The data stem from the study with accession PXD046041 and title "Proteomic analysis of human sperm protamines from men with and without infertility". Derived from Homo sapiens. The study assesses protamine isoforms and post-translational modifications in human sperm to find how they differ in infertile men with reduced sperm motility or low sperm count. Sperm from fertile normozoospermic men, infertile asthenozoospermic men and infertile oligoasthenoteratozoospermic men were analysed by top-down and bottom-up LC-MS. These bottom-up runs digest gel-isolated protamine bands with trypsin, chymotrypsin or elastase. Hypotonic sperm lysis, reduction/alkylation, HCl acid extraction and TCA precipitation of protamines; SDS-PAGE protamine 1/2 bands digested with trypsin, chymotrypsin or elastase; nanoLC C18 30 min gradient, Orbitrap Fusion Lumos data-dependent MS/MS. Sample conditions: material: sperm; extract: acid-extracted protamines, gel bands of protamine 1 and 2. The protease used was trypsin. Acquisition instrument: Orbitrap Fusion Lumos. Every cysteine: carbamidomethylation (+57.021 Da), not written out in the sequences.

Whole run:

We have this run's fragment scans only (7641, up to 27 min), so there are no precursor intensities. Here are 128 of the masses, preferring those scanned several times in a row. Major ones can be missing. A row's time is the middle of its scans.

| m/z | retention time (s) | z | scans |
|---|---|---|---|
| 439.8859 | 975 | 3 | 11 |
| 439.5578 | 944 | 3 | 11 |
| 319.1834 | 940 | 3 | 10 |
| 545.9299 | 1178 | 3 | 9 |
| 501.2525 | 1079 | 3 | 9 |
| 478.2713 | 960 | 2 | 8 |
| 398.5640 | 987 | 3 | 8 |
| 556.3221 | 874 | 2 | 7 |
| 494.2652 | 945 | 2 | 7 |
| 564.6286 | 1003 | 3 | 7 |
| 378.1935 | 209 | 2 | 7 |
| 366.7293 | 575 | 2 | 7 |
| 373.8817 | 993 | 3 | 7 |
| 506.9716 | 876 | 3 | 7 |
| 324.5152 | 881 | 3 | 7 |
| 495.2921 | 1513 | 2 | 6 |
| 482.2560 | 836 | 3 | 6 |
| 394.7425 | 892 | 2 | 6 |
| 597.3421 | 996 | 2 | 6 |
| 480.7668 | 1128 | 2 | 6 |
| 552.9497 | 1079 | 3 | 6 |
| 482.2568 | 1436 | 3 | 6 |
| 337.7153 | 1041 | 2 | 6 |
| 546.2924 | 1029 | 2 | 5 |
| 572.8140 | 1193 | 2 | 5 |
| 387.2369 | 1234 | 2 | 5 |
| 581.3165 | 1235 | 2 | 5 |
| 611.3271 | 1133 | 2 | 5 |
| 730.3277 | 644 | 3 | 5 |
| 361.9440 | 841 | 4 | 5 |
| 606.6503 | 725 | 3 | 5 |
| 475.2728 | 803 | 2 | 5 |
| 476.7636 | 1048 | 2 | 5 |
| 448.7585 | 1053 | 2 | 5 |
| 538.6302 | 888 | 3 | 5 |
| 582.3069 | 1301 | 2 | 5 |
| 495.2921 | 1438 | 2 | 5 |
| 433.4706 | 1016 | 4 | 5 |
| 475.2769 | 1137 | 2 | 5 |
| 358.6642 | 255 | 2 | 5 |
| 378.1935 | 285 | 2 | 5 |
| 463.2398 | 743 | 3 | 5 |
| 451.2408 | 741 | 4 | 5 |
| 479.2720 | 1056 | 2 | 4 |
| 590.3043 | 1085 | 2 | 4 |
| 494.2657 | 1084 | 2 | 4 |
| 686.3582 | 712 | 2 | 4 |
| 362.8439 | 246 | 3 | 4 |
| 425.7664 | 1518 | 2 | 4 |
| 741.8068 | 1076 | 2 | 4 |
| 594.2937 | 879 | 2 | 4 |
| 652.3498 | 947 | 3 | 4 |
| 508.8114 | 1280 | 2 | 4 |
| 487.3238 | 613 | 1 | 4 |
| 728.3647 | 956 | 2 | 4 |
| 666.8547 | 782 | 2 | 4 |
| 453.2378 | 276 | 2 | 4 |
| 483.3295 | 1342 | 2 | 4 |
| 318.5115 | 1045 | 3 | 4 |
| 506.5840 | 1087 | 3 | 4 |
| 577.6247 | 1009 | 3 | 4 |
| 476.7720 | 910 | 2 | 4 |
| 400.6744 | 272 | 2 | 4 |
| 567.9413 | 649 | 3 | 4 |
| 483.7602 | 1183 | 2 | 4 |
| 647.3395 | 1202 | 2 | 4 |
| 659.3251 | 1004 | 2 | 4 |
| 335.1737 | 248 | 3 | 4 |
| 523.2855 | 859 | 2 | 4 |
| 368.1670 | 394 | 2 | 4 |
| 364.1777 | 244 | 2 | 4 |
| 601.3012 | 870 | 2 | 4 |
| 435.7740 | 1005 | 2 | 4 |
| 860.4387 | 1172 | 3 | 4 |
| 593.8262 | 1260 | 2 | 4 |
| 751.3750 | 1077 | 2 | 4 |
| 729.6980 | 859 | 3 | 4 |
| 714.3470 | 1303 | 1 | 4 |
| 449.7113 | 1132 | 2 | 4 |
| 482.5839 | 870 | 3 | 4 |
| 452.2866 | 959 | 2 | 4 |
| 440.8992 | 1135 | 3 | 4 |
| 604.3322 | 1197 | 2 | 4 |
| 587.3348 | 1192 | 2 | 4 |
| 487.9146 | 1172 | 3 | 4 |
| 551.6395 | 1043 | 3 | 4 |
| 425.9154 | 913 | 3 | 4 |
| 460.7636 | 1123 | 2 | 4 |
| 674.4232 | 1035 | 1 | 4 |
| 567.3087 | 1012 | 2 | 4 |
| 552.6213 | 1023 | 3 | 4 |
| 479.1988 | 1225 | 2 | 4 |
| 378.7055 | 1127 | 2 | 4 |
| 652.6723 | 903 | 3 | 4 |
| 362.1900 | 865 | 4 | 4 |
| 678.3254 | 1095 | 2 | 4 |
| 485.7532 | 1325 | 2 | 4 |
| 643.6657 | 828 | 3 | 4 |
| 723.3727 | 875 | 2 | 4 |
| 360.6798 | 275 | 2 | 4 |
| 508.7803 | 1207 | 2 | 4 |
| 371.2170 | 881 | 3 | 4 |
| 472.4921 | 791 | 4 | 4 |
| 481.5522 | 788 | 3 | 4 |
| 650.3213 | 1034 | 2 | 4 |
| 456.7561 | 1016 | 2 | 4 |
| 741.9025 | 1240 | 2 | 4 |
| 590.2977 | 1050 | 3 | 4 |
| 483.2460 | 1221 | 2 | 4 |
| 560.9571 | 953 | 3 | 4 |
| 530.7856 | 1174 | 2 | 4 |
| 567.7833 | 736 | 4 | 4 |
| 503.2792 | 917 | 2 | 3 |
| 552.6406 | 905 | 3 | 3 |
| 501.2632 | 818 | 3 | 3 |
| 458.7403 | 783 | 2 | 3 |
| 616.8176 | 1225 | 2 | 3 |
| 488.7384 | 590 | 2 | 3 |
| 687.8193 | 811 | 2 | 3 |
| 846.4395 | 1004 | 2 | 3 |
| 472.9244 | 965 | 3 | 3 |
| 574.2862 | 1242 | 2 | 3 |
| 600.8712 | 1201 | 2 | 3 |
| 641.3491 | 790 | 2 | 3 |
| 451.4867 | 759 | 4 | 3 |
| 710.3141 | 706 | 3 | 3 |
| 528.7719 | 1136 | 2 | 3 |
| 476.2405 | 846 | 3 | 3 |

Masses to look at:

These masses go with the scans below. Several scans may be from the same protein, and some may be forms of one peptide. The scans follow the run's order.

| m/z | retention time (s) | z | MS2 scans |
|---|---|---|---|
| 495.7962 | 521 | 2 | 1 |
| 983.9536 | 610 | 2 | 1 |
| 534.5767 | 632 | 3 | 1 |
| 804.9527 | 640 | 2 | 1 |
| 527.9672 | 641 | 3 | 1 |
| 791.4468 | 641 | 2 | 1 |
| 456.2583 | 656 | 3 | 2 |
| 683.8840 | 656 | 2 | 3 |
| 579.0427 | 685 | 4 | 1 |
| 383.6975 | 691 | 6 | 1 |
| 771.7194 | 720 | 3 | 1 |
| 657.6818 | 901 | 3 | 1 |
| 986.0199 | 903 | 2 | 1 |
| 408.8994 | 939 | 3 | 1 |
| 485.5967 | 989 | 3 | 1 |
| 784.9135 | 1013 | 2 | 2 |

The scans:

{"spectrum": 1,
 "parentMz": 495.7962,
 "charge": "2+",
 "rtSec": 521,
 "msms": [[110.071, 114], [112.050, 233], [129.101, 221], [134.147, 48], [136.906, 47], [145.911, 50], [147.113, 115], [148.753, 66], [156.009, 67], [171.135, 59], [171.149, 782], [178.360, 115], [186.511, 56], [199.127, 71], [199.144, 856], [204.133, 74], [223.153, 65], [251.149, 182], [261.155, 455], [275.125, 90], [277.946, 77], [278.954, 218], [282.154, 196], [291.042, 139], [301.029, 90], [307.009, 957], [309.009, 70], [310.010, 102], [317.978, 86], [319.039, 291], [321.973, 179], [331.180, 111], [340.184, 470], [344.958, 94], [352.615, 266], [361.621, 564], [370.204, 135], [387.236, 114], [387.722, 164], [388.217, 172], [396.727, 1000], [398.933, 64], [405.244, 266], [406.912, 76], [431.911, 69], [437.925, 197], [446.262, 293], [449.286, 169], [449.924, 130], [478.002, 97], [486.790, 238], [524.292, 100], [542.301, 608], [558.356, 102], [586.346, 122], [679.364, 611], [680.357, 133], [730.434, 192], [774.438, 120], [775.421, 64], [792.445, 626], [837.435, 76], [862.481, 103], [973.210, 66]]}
Possible peptides: unassigned

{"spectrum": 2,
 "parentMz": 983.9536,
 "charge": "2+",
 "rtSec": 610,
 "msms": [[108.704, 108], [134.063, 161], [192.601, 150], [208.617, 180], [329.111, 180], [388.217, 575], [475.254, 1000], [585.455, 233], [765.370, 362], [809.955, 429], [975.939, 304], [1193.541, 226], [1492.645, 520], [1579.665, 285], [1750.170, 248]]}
Possible peptides: {"AHRGTQNPSQDQGN[Deamidated]SPSGK": "possible, 50%", "AHRGTQNPSQ[Deamidated]DQGNSPSGK": "unlikely, 5%"}
Assigned peaks for the first candidate: 388.22 is y4; 475.25 is y5; 765.37 is b7; 1492.65 is b14; 1579.67 is b15

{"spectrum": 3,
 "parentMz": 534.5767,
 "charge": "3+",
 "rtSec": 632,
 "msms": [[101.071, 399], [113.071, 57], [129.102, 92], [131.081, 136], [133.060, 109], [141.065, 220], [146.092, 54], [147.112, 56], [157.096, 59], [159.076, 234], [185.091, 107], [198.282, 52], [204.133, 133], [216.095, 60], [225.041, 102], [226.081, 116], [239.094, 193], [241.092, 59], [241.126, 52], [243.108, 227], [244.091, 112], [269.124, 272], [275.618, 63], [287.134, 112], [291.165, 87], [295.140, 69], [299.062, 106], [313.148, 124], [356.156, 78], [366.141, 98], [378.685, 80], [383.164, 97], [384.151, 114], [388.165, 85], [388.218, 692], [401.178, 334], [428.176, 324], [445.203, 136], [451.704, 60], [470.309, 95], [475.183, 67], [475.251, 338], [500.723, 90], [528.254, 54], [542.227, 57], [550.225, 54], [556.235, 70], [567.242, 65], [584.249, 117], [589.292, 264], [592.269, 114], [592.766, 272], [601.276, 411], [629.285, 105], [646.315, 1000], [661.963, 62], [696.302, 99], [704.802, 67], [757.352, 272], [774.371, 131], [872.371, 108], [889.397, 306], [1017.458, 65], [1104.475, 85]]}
Possible peptides: {"GTQNPSQDQGNSPSGK": "confident, 99%"}
Assigned peaks: 147.11 is y1; 204.13 is y2; 291.17 is y3; 388.22 is y4; 475.25 is y5; 589.29 is y6; 646.32 is y7; 774.37 is y8; 889.40 is y9; 445.20 is y9++; 1017.46 is y10; 601.28 is y12++; 159.08 is b2; 287.13 is b3; 401.18 is b4; 129.10 is y1-H2O; 629.29 is y7-NH3; 757.35 is y8-NH3; 378.69 is y8-H2O++; 872.37 is y9-NH3; 500.72 is y10-NH3++; 592.27 is y12-H2O++; 592.77 is y12-NH3++; 141.07 is b2-H2O; 269.12 is b3-H2O; 383.16 is b4-H2O; 384.15 is b4-NH3; 131.08 is a2; 157.10 is internal PS-CO; 185.09 is internal PS; 216.10 is internal SQ; 243.11 is internal QN; 244.09 is internal QD; 295.14 is internal PSQ-H2O; 313.15 is internal PSQ; 356.16 is internal GNSP; 428.18 is internal PSQD; 556.24 is internal PSQDQ; 101.07 is imm(Q)

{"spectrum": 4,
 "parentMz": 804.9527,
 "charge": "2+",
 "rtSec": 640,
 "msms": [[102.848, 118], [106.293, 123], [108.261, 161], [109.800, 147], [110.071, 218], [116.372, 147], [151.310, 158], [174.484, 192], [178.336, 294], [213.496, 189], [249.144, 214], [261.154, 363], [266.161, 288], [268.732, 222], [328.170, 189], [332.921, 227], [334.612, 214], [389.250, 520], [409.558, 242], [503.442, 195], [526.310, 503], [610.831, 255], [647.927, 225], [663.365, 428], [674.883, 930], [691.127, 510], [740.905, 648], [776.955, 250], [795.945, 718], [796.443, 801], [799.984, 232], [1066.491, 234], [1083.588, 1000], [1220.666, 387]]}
Possible peptides: {"GHFHRVVIHHKGGK": "probable, 90%"}
Assigned peaks: 261.15 is y3; 389.25 is y4; 526.31 is y5; 663.37 is y6; 1083.59 is b9; 1220.67 is b10; 610.83 is b10++; 674.88 is b11++; 795.95 is precursor-H2O++; 796.44 is precursor-NH3++; 266.16 is internal HK; 110.07 is imm(H)

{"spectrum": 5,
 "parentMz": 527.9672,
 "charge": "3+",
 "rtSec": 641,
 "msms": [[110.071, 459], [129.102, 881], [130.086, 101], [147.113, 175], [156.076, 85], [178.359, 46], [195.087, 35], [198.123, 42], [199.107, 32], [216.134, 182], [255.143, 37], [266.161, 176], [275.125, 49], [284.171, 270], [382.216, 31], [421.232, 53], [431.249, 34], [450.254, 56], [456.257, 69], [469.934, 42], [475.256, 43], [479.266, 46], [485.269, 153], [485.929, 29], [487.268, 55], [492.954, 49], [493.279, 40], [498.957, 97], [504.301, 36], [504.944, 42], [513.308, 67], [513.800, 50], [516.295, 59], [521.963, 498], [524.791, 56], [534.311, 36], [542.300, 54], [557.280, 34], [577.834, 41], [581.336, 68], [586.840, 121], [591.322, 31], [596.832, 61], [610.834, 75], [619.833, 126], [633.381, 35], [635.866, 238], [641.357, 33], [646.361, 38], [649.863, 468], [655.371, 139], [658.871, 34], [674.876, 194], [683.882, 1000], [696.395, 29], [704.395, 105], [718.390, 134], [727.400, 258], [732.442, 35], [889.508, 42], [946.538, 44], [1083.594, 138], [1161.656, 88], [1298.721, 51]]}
Possible peptides: {"SKGHFHRVVIHHK": "confident, 99%"}
Assigned peaks: 147.11 is y1; 284.17 is y2; 421.23 is y3; 534.31 is y4; 633.38 is y5; 732.44 is y6; 513.31 is y8++; 586.84 is y9++; 655.37 is y10++; 683.88 is y11++; 456.26 is y11+++; 498.96 is y12+++; 216.13 is b2; 557.28 is b5; 475.26 is b8++; 524.79 is b9++; 1161.66 is b10; 581.34 is b10++; 1298.72 is b11; 649.86 is b11++; 718.39 is b12++; 129.10 is y1-H2O; 130.09 is y1-NH3; 266.16 is y2-H2O; 198.12 is b2-H2O; 199.11 is b2-NH3; 255.14 is b3-H2O; 641.36 is b11-NH3++; 521.96 is precursor-H2O+++; 195.09 is internal GH; 275.13 is internal HH; 110.07 is imm(H)

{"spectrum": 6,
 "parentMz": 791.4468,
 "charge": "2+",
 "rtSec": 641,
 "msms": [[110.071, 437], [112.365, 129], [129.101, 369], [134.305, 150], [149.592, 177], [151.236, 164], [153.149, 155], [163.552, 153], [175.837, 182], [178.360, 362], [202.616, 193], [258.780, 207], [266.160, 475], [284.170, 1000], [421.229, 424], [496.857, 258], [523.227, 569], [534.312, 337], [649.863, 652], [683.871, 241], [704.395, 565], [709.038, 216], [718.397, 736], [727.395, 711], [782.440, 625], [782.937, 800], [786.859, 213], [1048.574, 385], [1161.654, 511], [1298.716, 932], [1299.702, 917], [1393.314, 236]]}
Same neutral mass as scan 5, at another charge and at about the same time. Recurring here: scan 5's b10, b11, b11++, b12++, y2, y3 and y4.
Possible peptides: {"SKGHFHRVVIHHK": "probable, 90%"}
Assigned peaks: 284.17 is y2; 421.23 is y3; 534.31 is y4; 1048.57 is b9; 1161.65 is b10; 1298.72 is b11; 649.86 is b11++; 718.40 is b12++; 129.10 is y1-H2O; 266.16 is y2-H2O; 782.44 is precursor-H2O++; 782.94 is precursor-NH3++; 110.07 is imm(H)

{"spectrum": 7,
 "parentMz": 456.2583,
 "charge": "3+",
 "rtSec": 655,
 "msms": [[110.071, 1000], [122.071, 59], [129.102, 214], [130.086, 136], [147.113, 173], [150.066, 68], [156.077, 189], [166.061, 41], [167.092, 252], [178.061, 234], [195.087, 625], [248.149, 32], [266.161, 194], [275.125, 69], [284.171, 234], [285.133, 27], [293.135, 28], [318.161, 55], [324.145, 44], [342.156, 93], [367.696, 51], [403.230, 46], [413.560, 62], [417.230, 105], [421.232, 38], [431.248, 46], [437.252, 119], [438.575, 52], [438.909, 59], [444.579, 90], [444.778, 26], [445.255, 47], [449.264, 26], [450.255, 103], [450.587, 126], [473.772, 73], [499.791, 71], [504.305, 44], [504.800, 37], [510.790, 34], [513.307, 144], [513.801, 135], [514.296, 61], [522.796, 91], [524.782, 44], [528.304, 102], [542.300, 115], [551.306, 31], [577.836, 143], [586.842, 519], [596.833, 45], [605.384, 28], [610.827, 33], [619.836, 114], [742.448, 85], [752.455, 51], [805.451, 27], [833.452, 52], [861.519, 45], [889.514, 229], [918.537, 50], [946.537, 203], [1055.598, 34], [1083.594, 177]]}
Compared with scan 6, the neutral mass is about 215.13 Da lighter. Shared peaks include scan 6's y2 and y3. Shifted by that mass, divided by the ion's charge: that scan's b9 to 833.45 (b7 here), b10 to 946.54 (b8 here), b11 to 1083.59 (b9 here), b11++ to 542.30 (b9++ here), b12++ to 610.83 (b10++ here).
Possible peptides: {"GHFHRVVIHHK": "confident, 99%"}
Assigned peaks: 147.11 is y1; 284.17 is y2; 421.23 is y3; 444.78 is y7++; 513.31 is y8++; 586.84 is y9++; 437.25 is y10+++; 195.09 is b2; 342.16 is b3; 318.16 is b5++; 367.70 is b6++; 833.45 is b7; 417.23 is b7++; 946.54 is b8; 473.77 is b8++; 1083.59 is b9; 542.30 is b9++; 610.83 is b10++; 129.10 is y1-H2O; 130.09 is y1-NH3; 266.16 is y2-H2O; 504.80 is y8-NH3++; 324.15 is b3-H2O; 167.09 is a2; 918.54 is a8; 1055.60 is a9; 450.26 is precursor-H2O+++; 450.59 is precursor-NH3+++; 275.13 is internal HH; 285.13 is internal HF; 110.07 is imm(H)

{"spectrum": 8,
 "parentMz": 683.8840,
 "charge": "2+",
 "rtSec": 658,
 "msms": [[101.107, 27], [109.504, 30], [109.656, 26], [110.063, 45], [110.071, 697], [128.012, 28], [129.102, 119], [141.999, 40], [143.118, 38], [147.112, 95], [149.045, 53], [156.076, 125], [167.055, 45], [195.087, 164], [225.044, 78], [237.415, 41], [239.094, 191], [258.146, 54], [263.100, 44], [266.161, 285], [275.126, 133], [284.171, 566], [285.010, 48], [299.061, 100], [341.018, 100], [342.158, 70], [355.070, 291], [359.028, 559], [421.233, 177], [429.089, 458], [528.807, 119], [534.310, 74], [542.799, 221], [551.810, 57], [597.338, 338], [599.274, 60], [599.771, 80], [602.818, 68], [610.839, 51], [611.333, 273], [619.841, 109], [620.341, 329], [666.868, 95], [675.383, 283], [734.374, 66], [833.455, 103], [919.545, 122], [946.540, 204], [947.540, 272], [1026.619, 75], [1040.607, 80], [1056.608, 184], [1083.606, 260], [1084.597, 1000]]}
Same neutral mass as scan 7, in a different charge state and at about the same time. Recurring here: that scan's b3, b7, b8, b9, b10++, y1, y2 and y3.
Possible peptides: {"GHFHRVVIHHK": "confident, 98%"}
Assigned peaks: 147.11 is y1; 284.17 is y2; 421.23 is y3; 534.31 is y4; 195.09 is b2; 342.16 is b3; 734.37 is b6; 833.46 is b7; 946.54 is b8; 1083.61 is b9; 610.84 is b10++; 129.10 is y1-H2O; 266.16 is y2-H2O; 675.38 is precursor-NH3++; 101.11 is imm(K); 110.07 is imm(H)

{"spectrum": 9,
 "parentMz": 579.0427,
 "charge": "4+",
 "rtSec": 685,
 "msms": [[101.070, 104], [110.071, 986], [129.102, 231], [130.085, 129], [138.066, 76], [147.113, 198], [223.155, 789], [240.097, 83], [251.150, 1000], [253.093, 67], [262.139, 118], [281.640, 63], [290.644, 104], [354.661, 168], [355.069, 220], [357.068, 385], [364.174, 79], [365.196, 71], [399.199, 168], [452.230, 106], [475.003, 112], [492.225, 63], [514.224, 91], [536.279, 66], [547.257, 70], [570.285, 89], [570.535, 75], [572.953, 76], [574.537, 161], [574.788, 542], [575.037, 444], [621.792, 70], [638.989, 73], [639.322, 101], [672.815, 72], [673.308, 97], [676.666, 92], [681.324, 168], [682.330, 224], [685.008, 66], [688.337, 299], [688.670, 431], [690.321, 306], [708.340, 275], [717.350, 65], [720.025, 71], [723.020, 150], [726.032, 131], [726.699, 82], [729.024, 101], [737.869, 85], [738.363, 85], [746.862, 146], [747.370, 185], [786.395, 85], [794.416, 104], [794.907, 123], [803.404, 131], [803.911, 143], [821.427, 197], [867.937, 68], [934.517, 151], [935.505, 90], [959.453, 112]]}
Possible peptides: no confident match

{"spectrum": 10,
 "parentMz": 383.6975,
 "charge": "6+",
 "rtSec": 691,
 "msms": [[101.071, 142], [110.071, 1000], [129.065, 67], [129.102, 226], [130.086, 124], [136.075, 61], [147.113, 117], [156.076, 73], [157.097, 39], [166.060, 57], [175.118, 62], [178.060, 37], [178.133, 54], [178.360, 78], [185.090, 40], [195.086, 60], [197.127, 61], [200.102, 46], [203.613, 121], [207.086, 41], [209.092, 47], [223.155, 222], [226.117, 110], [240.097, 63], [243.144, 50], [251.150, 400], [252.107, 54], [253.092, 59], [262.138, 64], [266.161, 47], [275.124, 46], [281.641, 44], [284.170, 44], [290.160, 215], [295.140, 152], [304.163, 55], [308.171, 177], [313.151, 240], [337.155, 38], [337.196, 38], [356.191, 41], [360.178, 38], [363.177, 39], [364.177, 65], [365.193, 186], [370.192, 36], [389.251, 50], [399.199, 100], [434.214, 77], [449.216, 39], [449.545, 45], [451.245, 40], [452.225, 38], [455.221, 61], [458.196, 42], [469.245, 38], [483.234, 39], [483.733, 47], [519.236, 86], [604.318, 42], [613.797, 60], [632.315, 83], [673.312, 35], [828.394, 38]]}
Possible peptides: {"HLGGSQQLLHNKQEGRDHDK": "confident, 99%"}
Assigned peaks: 147.11 is y1; 262.14 is y2; 399.20 is y3; 200.10 is y3++; 364.18 is y6++; 613.80 is y10++; 455.22 is y11+++; 251.15 is b2; 308.17 is b3; 365.19 is b4; 452.23 is b5; 129.10 is y1-H2O; 130.09 is y1-NH3; 290.16 is b3-H2O; 434.21 is b5-H2O; 281.64 is b6-H2O++; 223.16 is a2; 337.20 is a4; 243.14 is internal NK; 252.11 is internal HN; 253.09 is internal DH; 458.20 is internal EGRD; 101.07 is imm(Q); 110.07 is imm(H)

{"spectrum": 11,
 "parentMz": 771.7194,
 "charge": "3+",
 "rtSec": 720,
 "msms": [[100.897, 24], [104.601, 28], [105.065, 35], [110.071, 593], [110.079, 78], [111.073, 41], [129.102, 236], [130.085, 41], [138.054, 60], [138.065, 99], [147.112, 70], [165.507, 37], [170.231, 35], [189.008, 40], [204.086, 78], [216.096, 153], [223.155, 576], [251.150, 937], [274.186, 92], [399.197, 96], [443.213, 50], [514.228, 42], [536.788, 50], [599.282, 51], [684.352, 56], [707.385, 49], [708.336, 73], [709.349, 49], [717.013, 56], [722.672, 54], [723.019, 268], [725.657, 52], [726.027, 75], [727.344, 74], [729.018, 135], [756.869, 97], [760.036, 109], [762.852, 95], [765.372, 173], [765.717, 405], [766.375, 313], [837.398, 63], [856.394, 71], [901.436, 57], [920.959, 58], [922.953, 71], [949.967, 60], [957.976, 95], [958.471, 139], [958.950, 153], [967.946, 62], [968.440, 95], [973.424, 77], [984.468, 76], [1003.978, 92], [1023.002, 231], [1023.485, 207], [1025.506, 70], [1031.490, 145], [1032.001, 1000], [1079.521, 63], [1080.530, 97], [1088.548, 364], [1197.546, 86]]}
Possible peptides: {"HLGGSQQLLH[Oxidation]NKQEGRDHDK": "unlikely, 35%"}
Assigned peaks: 147.11 is y1; 399.20 is y3; 514.23 is y4; 727.34 is y6; 856.39 is y7; 984.47 is y8; 1032.00 is y18++; 1088.55 is y19++; 726.03 is y19+++; 251.15 is b2; 708.34 is b7; 957.98 is b17++; 129.10 is y1-H2O; 130.09 is y1-NH3; 709.35 is y6-H2O; 922.95 is y15-NH3++; 1023.00 is y18-H2O++; 1023.49 is y18-NH3++; 1079.52 is y19-H2O++; 223.16 is a2; 765.72 is precursor-H2O+++; 216.10 is internal SQ; 110.07 is imm(H); 111.07 is imm(H) isotope; 958.47 is b17++ isotope

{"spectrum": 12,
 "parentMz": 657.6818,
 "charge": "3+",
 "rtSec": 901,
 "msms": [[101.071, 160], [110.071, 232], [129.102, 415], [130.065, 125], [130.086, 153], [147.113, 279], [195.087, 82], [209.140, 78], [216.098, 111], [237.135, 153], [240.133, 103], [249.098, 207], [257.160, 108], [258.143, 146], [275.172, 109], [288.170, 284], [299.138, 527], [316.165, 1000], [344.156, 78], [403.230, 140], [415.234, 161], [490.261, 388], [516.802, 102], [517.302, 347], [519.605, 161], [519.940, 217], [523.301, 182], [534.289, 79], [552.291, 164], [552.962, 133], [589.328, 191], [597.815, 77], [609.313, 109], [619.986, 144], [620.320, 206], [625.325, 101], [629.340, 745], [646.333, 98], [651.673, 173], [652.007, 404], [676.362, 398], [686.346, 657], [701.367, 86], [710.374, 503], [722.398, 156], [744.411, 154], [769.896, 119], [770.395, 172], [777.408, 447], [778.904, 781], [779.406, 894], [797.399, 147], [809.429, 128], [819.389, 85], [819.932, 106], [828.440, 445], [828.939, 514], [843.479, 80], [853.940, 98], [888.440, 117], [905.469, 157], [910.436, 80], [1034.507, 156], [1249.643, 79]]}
Possible peptides: {"LW[Oxidation]VHGLSKEQTSVSGAQK": "likely, 75%"}
Assigned peaks: 147.11 is y1; 275.17 is y2; 403.23 is y4; 490.26 is y5; 589.33 is y6; 676.36 is y7; 777.41 is y8; 905.47 is y9; 1034.51 is y10; 1249.64 is y12; 625.33 is y12++; 710.37 is y14++; 778.90 is y15++; 519.61 is y15+++; 828.44 is y16++; 619.99 is y17+++; 316.17 is b2; 415.23 is b3; 552.29 is b4; 609.31 is b5; 722.40 is b6; 809.43 is b7; 597.82 is b10++; 129.10 is y1-H2O; 130.09 is y1-NH3; 257.16 is y2-H2O; 258.14 is y2-NH3; 888.44 is y9-NH3; 701.37 is y14-H2O++; 769.90 is y15-H2O++; 770.40 is y15-NH3++; 819.93 is y16-NH3++; 288.17 is a2; 651.67 is precursor-H2O+++; 652.01 is precursor-NH3+++; 195.09 is internal HG; 209.14 is internal VH-CO; 216.10 is internal SGA; 237.14 is internal VH; 344.16 is internal SGAQ; 101.07 is imm(Q); 110.07 is imm(H); 519.94 is y15+++ isotope; 620.32 is y17+++ isotope; 779.41 is y15++ isotope; 828.94 is y16++ isotope

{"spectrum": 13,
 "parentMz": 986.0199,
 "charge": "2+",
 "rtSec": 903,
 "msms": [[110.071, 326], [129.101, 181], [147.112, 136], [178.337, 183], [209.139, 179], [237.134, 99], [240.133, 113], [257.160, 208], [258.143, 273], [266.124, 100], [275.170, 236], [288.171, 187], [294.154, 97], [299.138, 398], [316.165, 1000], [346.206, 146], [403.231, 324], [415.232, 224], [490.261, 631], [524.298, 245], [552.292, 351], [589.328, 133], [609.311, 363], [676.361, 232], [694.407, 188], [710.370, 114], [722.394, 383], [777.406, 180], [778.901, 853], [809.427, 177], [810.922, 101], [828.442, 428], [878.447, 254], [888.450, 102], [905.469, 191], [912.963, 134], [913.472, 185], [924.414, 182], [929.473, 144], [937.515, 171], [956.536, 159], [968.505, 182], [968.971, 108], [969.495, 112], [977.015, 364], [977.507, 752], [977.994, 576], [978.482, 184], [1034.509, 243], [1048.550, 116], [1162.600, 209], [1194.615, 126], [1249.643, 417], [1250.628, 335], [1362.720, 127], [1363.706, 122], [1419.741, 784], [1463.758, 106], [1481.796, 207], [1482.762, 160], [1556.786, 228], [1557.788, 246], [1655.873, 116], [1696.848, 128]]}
Possible peptides: {"LW[Oxidation]VHGLSKEQTSVSGAQK": "probable, 90%"}
Assigned peaks: 147.11 is y1; 275.17 is y2; 346.21 is y3; 403.23 is y4; 490.26 is y5; 589.33 is y6; 676.36 is y7; 777.41 is y8; 905.47 is y9; 1034.51 is y10; 1162.60 is y11; 1249.64 is y12; 1362.72 is y13; 1419.74 is y14; 710.37 is y14++; 1556.79 is y15; 778.90 is y15++; 1655.87 is y16; 828.44 is y16++; 929.47 is y17++; 316.17 is b2; 415.23 is b3; 552.29 is b4; 609.31 is b5; 722.39 is b6; 809.43 is b7; 937.52 is b8; 1194.62 is b10; 1696.85 is b16; 912.96 is b17++; 129.10 is y1-H2O; 257.16 is y2-H2O; 258.14 is y2-NH3; 888.45 is y9-NH3; 1048.55 is b9-H2O; 1463.76 is b13-H2O; 288.17 is a2; 524.30 is a4; 977.02 is precursor-H2O++; 977.51 is precursor-NH3++; 209.14 is internal VH-CO; 237.13 is internal VH; 294.15 is internal VHG; 110.07 is imm(H); 913.47 is b17++ isotope; 1557.79 is y15 isotope

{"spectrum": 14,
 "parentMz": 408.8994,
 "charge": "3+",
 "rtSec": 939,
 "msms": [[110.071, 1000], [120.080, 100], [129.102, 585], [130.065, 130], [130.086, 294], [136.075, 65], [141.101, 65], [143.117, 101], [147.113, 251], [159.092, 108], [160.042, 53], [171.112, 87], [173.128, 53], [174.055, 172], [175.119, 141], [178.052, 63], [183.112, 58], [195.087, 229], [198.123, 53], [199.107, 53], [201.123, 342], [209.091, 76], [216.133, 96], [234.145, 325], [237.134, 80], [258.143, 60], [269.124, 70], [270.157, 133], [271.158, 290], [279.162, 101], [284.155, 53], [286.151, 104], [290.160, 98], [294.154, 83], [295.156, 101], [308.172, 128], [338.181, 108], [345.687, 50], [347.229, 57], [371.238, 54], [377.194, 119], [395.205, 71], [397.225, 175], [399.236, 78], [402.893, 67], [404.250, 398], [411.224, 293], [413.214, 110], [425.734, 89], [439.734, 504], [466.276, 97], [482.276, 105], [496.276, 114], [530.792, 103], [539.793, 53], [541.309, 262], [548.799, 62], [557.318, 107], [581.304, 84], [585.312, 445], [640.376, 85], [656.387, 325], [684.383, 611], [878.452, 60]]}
Possible peptides: {"ERLWVHGLSK": "confident, 99%"}
Assigned peaks: 147.11 is y1; 234.15 is y2; 347.23 is y3; 404.25 is y4; 541.31 is y5; 271.16 is y5++; 640.38 is y6; 286.15 is b2; 399.24 is b3; 585.31 is b4; 684.38 is b5; 411.22 is b6++; 439.73 is b7++; 496.28 is b8++; 539.79 is b9++; 129.10 is y1-H2O; 130.09 is y1-NH3; 216.13 is y2-H2O; 269.12 is b2-NH3; 284.16 is b4-H2O++; 530.79 is b9-H2O++; 371.24 is a3; 557.32 is a4; 656.39 is a5; 402.89 is precursor-H2O+++; 143.12 is internal GL-CO; 171.11 is internal GL; 173.13 is internal LS-CO; 183.11 is internal LS-H2O; 195.09 is internal HG; 201.12 is internal LS; 237.13 is internal VH; 258.14 is internal GLS; 294.15 is internal VHG; 308.17 is internal HGL; 395.21 is internal HGLS; 110.07 is imm(H); 159.09 is imm(W)

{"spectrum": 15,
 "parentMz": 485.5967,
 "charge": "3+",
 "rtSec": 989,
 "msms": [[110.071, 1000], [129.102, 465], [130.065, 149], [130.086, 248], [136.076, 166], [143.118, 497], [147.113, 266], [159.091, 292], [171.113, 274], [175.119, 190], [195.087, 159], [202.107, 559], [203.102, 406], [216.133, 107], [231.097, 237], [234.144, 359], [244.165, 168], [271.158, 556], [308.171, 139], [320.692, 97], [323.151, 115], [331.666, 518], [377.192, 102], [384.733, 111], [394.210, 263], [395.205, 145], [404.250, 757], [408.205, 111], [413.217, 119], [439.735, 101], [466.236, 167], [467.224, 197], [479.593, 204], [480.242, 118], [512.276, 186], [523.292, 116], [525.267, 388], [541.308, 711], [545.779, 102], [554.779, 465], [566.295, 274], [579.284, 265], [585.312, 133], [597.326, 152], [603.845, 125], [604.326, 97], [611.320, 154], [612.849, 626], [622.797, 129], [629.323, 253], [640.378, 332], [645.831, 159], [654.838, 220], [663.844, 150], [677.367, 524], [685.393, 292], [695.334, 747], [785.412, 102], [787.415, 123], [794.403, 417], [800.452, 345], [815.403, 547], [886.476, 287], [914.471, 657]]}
Compared with scan 14, the neutral mass is about 230.09 Da heavier. Shared peaks include scan 14's y1, y2, y4, y5, y5++ and y6. Shifted by that mass, divided by the ion's charge: scan 14's b3 to 629.32 (b5 here), b4 to 815.40 (b6 here), b5 to 914.47 (b7 here), b7++ to 554.78 (b9++ here), b8++ to 611.32 (b10++ here).
Possible peptides: {"TEERLWVHGLSK": "confident, 99%"}
Assigned peaks: 147.11 is y1; 234.14 is y2; 404.25 is y4; 541.31 is y5; 271.16 is y5++; 640.38 is y6; 320.69 is y6++; 612.85 is y10++; 677.37 is y11++; 231.10 is b2; 629.32 is b5; 815.40 is b6; 408.21 is b6++; 914.47 is b7; 554.78 is b9++; 611.32 is b10++; 654.84 is b11++; 129.10 is y1-H2O; 130.09 is y1-NH3; 216.13 is y2-H2O; 603.85 is y10-H2O++; 604.33 is y10-NH3++; 545.78 is b9-H2O++; 645.83 is b11-H2O++; 203.10 is a2; 886.48 is a7; 479.59 is precursor-H2O+++; 143.12 is internal GL-CO; 171.11 is internal GL; 195.09 is internal HG; 308.17 is internal HGL; 395.21 is internal HGLS; 585.31 is internal ERLW; 110.07 is imm(H); 159.09 is imm(W)

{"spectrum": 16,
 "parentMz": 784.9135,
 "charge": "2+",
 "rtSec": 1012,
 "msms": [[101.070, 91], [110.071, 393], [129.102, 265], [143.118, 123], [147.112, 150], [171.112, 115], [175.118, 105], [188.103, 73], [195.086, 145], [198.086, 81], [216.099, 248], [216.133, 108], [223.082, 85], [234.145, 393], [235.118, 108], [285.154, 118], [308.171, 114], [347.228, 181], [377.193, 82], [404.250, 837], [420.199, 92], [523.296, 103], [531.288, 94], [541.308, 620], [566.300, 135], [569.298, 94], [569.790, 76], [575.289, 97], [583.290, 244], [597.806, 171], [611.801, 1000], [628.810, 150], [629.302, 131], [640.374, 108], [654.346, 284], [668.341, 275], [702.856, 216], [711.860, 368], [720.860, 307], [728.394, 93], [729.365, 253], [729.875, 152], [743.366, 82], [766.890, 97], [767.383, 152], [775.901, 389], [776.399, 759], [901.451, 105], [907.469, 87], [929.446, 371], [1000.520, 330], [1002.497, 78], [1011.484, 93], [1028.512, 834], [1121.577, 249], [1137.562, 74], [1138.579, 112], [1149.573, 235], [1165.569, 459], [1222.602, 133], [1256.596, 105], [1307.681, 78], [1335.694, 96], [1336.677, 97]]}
Relative to scan 15, the neutral mass is about 114.04 Da heavier. The peaks in common include that scan's y1, y2, y4, y5 and y6. Moved by the same mass, divided by the ion's charge: that scan's b5 to 743.37 (b6 here), b6 to 929.45 (b7 here), b7 to 1028.51 (b8 here), b9++ to 611.80 (b10++ here), b10++ to 668.34 (b11++ here).
Possible peptides: {"NTEERLWVHGLSK": "confident, 99%"}
Assigned peaks: 147.11 is y1; 234.15 is y2; 347.23 is y3; 404.25 is y4; 541.31 is y5; 640.37 is y6; 216.10 is b2; 743.37 is b6; 929.45 is b7; 1028.51 is b8; 1165.57 is b9; 583.29 is b9++; 1222.60 is b10; 611.80 is b10++; 1335.69 is b11; 668.34 is b11++; 711.86 is b12++; 129.10 is y1-H2O; 216.13 is y2-H2O; 523.30 is y5-H2O; 198.09 is b2-H2O; 1011.48 is b8-NH3; 702.86 is b12-H2O++; 188.10 is a2; 901.45 is a7; 1000.52 is a8; 1307.68 is a11; 775.90 is precursor-H2O++; 776.40 is precursor-NH3++; 143.12 is internal GL-CO; 171.11 is internal GL; 195.09 is internal HG; 308.17 is internal HGL; 110.07 is imm(H)

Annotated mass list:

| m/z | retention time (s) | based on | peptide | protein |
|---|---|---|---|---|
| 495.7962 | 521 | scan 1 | no label | - |
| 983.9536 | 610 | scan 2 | AHRGTQNPSQDQGN[Deamidated]SPSGK (uncertain) | SEMG1, if the peptide is right |
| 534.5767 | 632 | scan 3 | GTQNPSQDQGNSPSGK | SEMG1 (or a close relative) |
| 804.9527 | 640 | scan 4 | GHFHRVVIHHKGGK | SEMG1 |
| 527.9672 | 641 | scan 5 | SKGHFHRVVIHHK | SEMG1 |
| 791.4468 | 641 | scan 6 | SKGHFHRVVIHHK | SEMG1 |
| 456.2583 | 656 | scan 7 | GHFHRVVIHHK | SEMG1 |
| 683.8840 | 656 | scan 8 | GHFHRVVIHHK | SEMG1 |
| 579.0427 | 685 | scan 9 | no label | - |
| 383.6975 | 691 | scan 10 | HLGGSQQLLHNKQEGRDHDK | SEMG1 |
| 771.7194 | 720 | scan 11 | HLGGSQQLLH[Oxidation]NKQEGRDHDK (only a guess) | SEMG1, if the peptide is right |
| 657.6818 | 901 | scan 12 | LW[Oxidation]VHGLSKEQTSVSGAQK (uncertain) | SEMG1, if the peptide is right |
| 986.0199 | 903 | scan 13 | LW[Oxidation]VHGLSKEQTSVSGAQK | SEMG1 |
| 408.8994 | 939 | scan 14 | ERLWVHGLSK | SEMG1 |
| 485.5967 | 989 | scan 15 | TEERLWVHGLSK | SEMG1 |
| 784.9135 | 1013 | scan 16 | NTEERLWVHGLSK | SEMG1 |

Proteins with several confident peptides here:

- Scans 3, 4, 5, 6, 7, 8, 10, 13, 14, 15 and 16: 9 peptides of Semenogelin-1 (SEMG1, P04279). These scans cover residues 99-134, 138-153 and 161-183 of its 462 residues. 1 of the peptides could also come from a close relative. Scans 2, 11 and 12 may belong here too.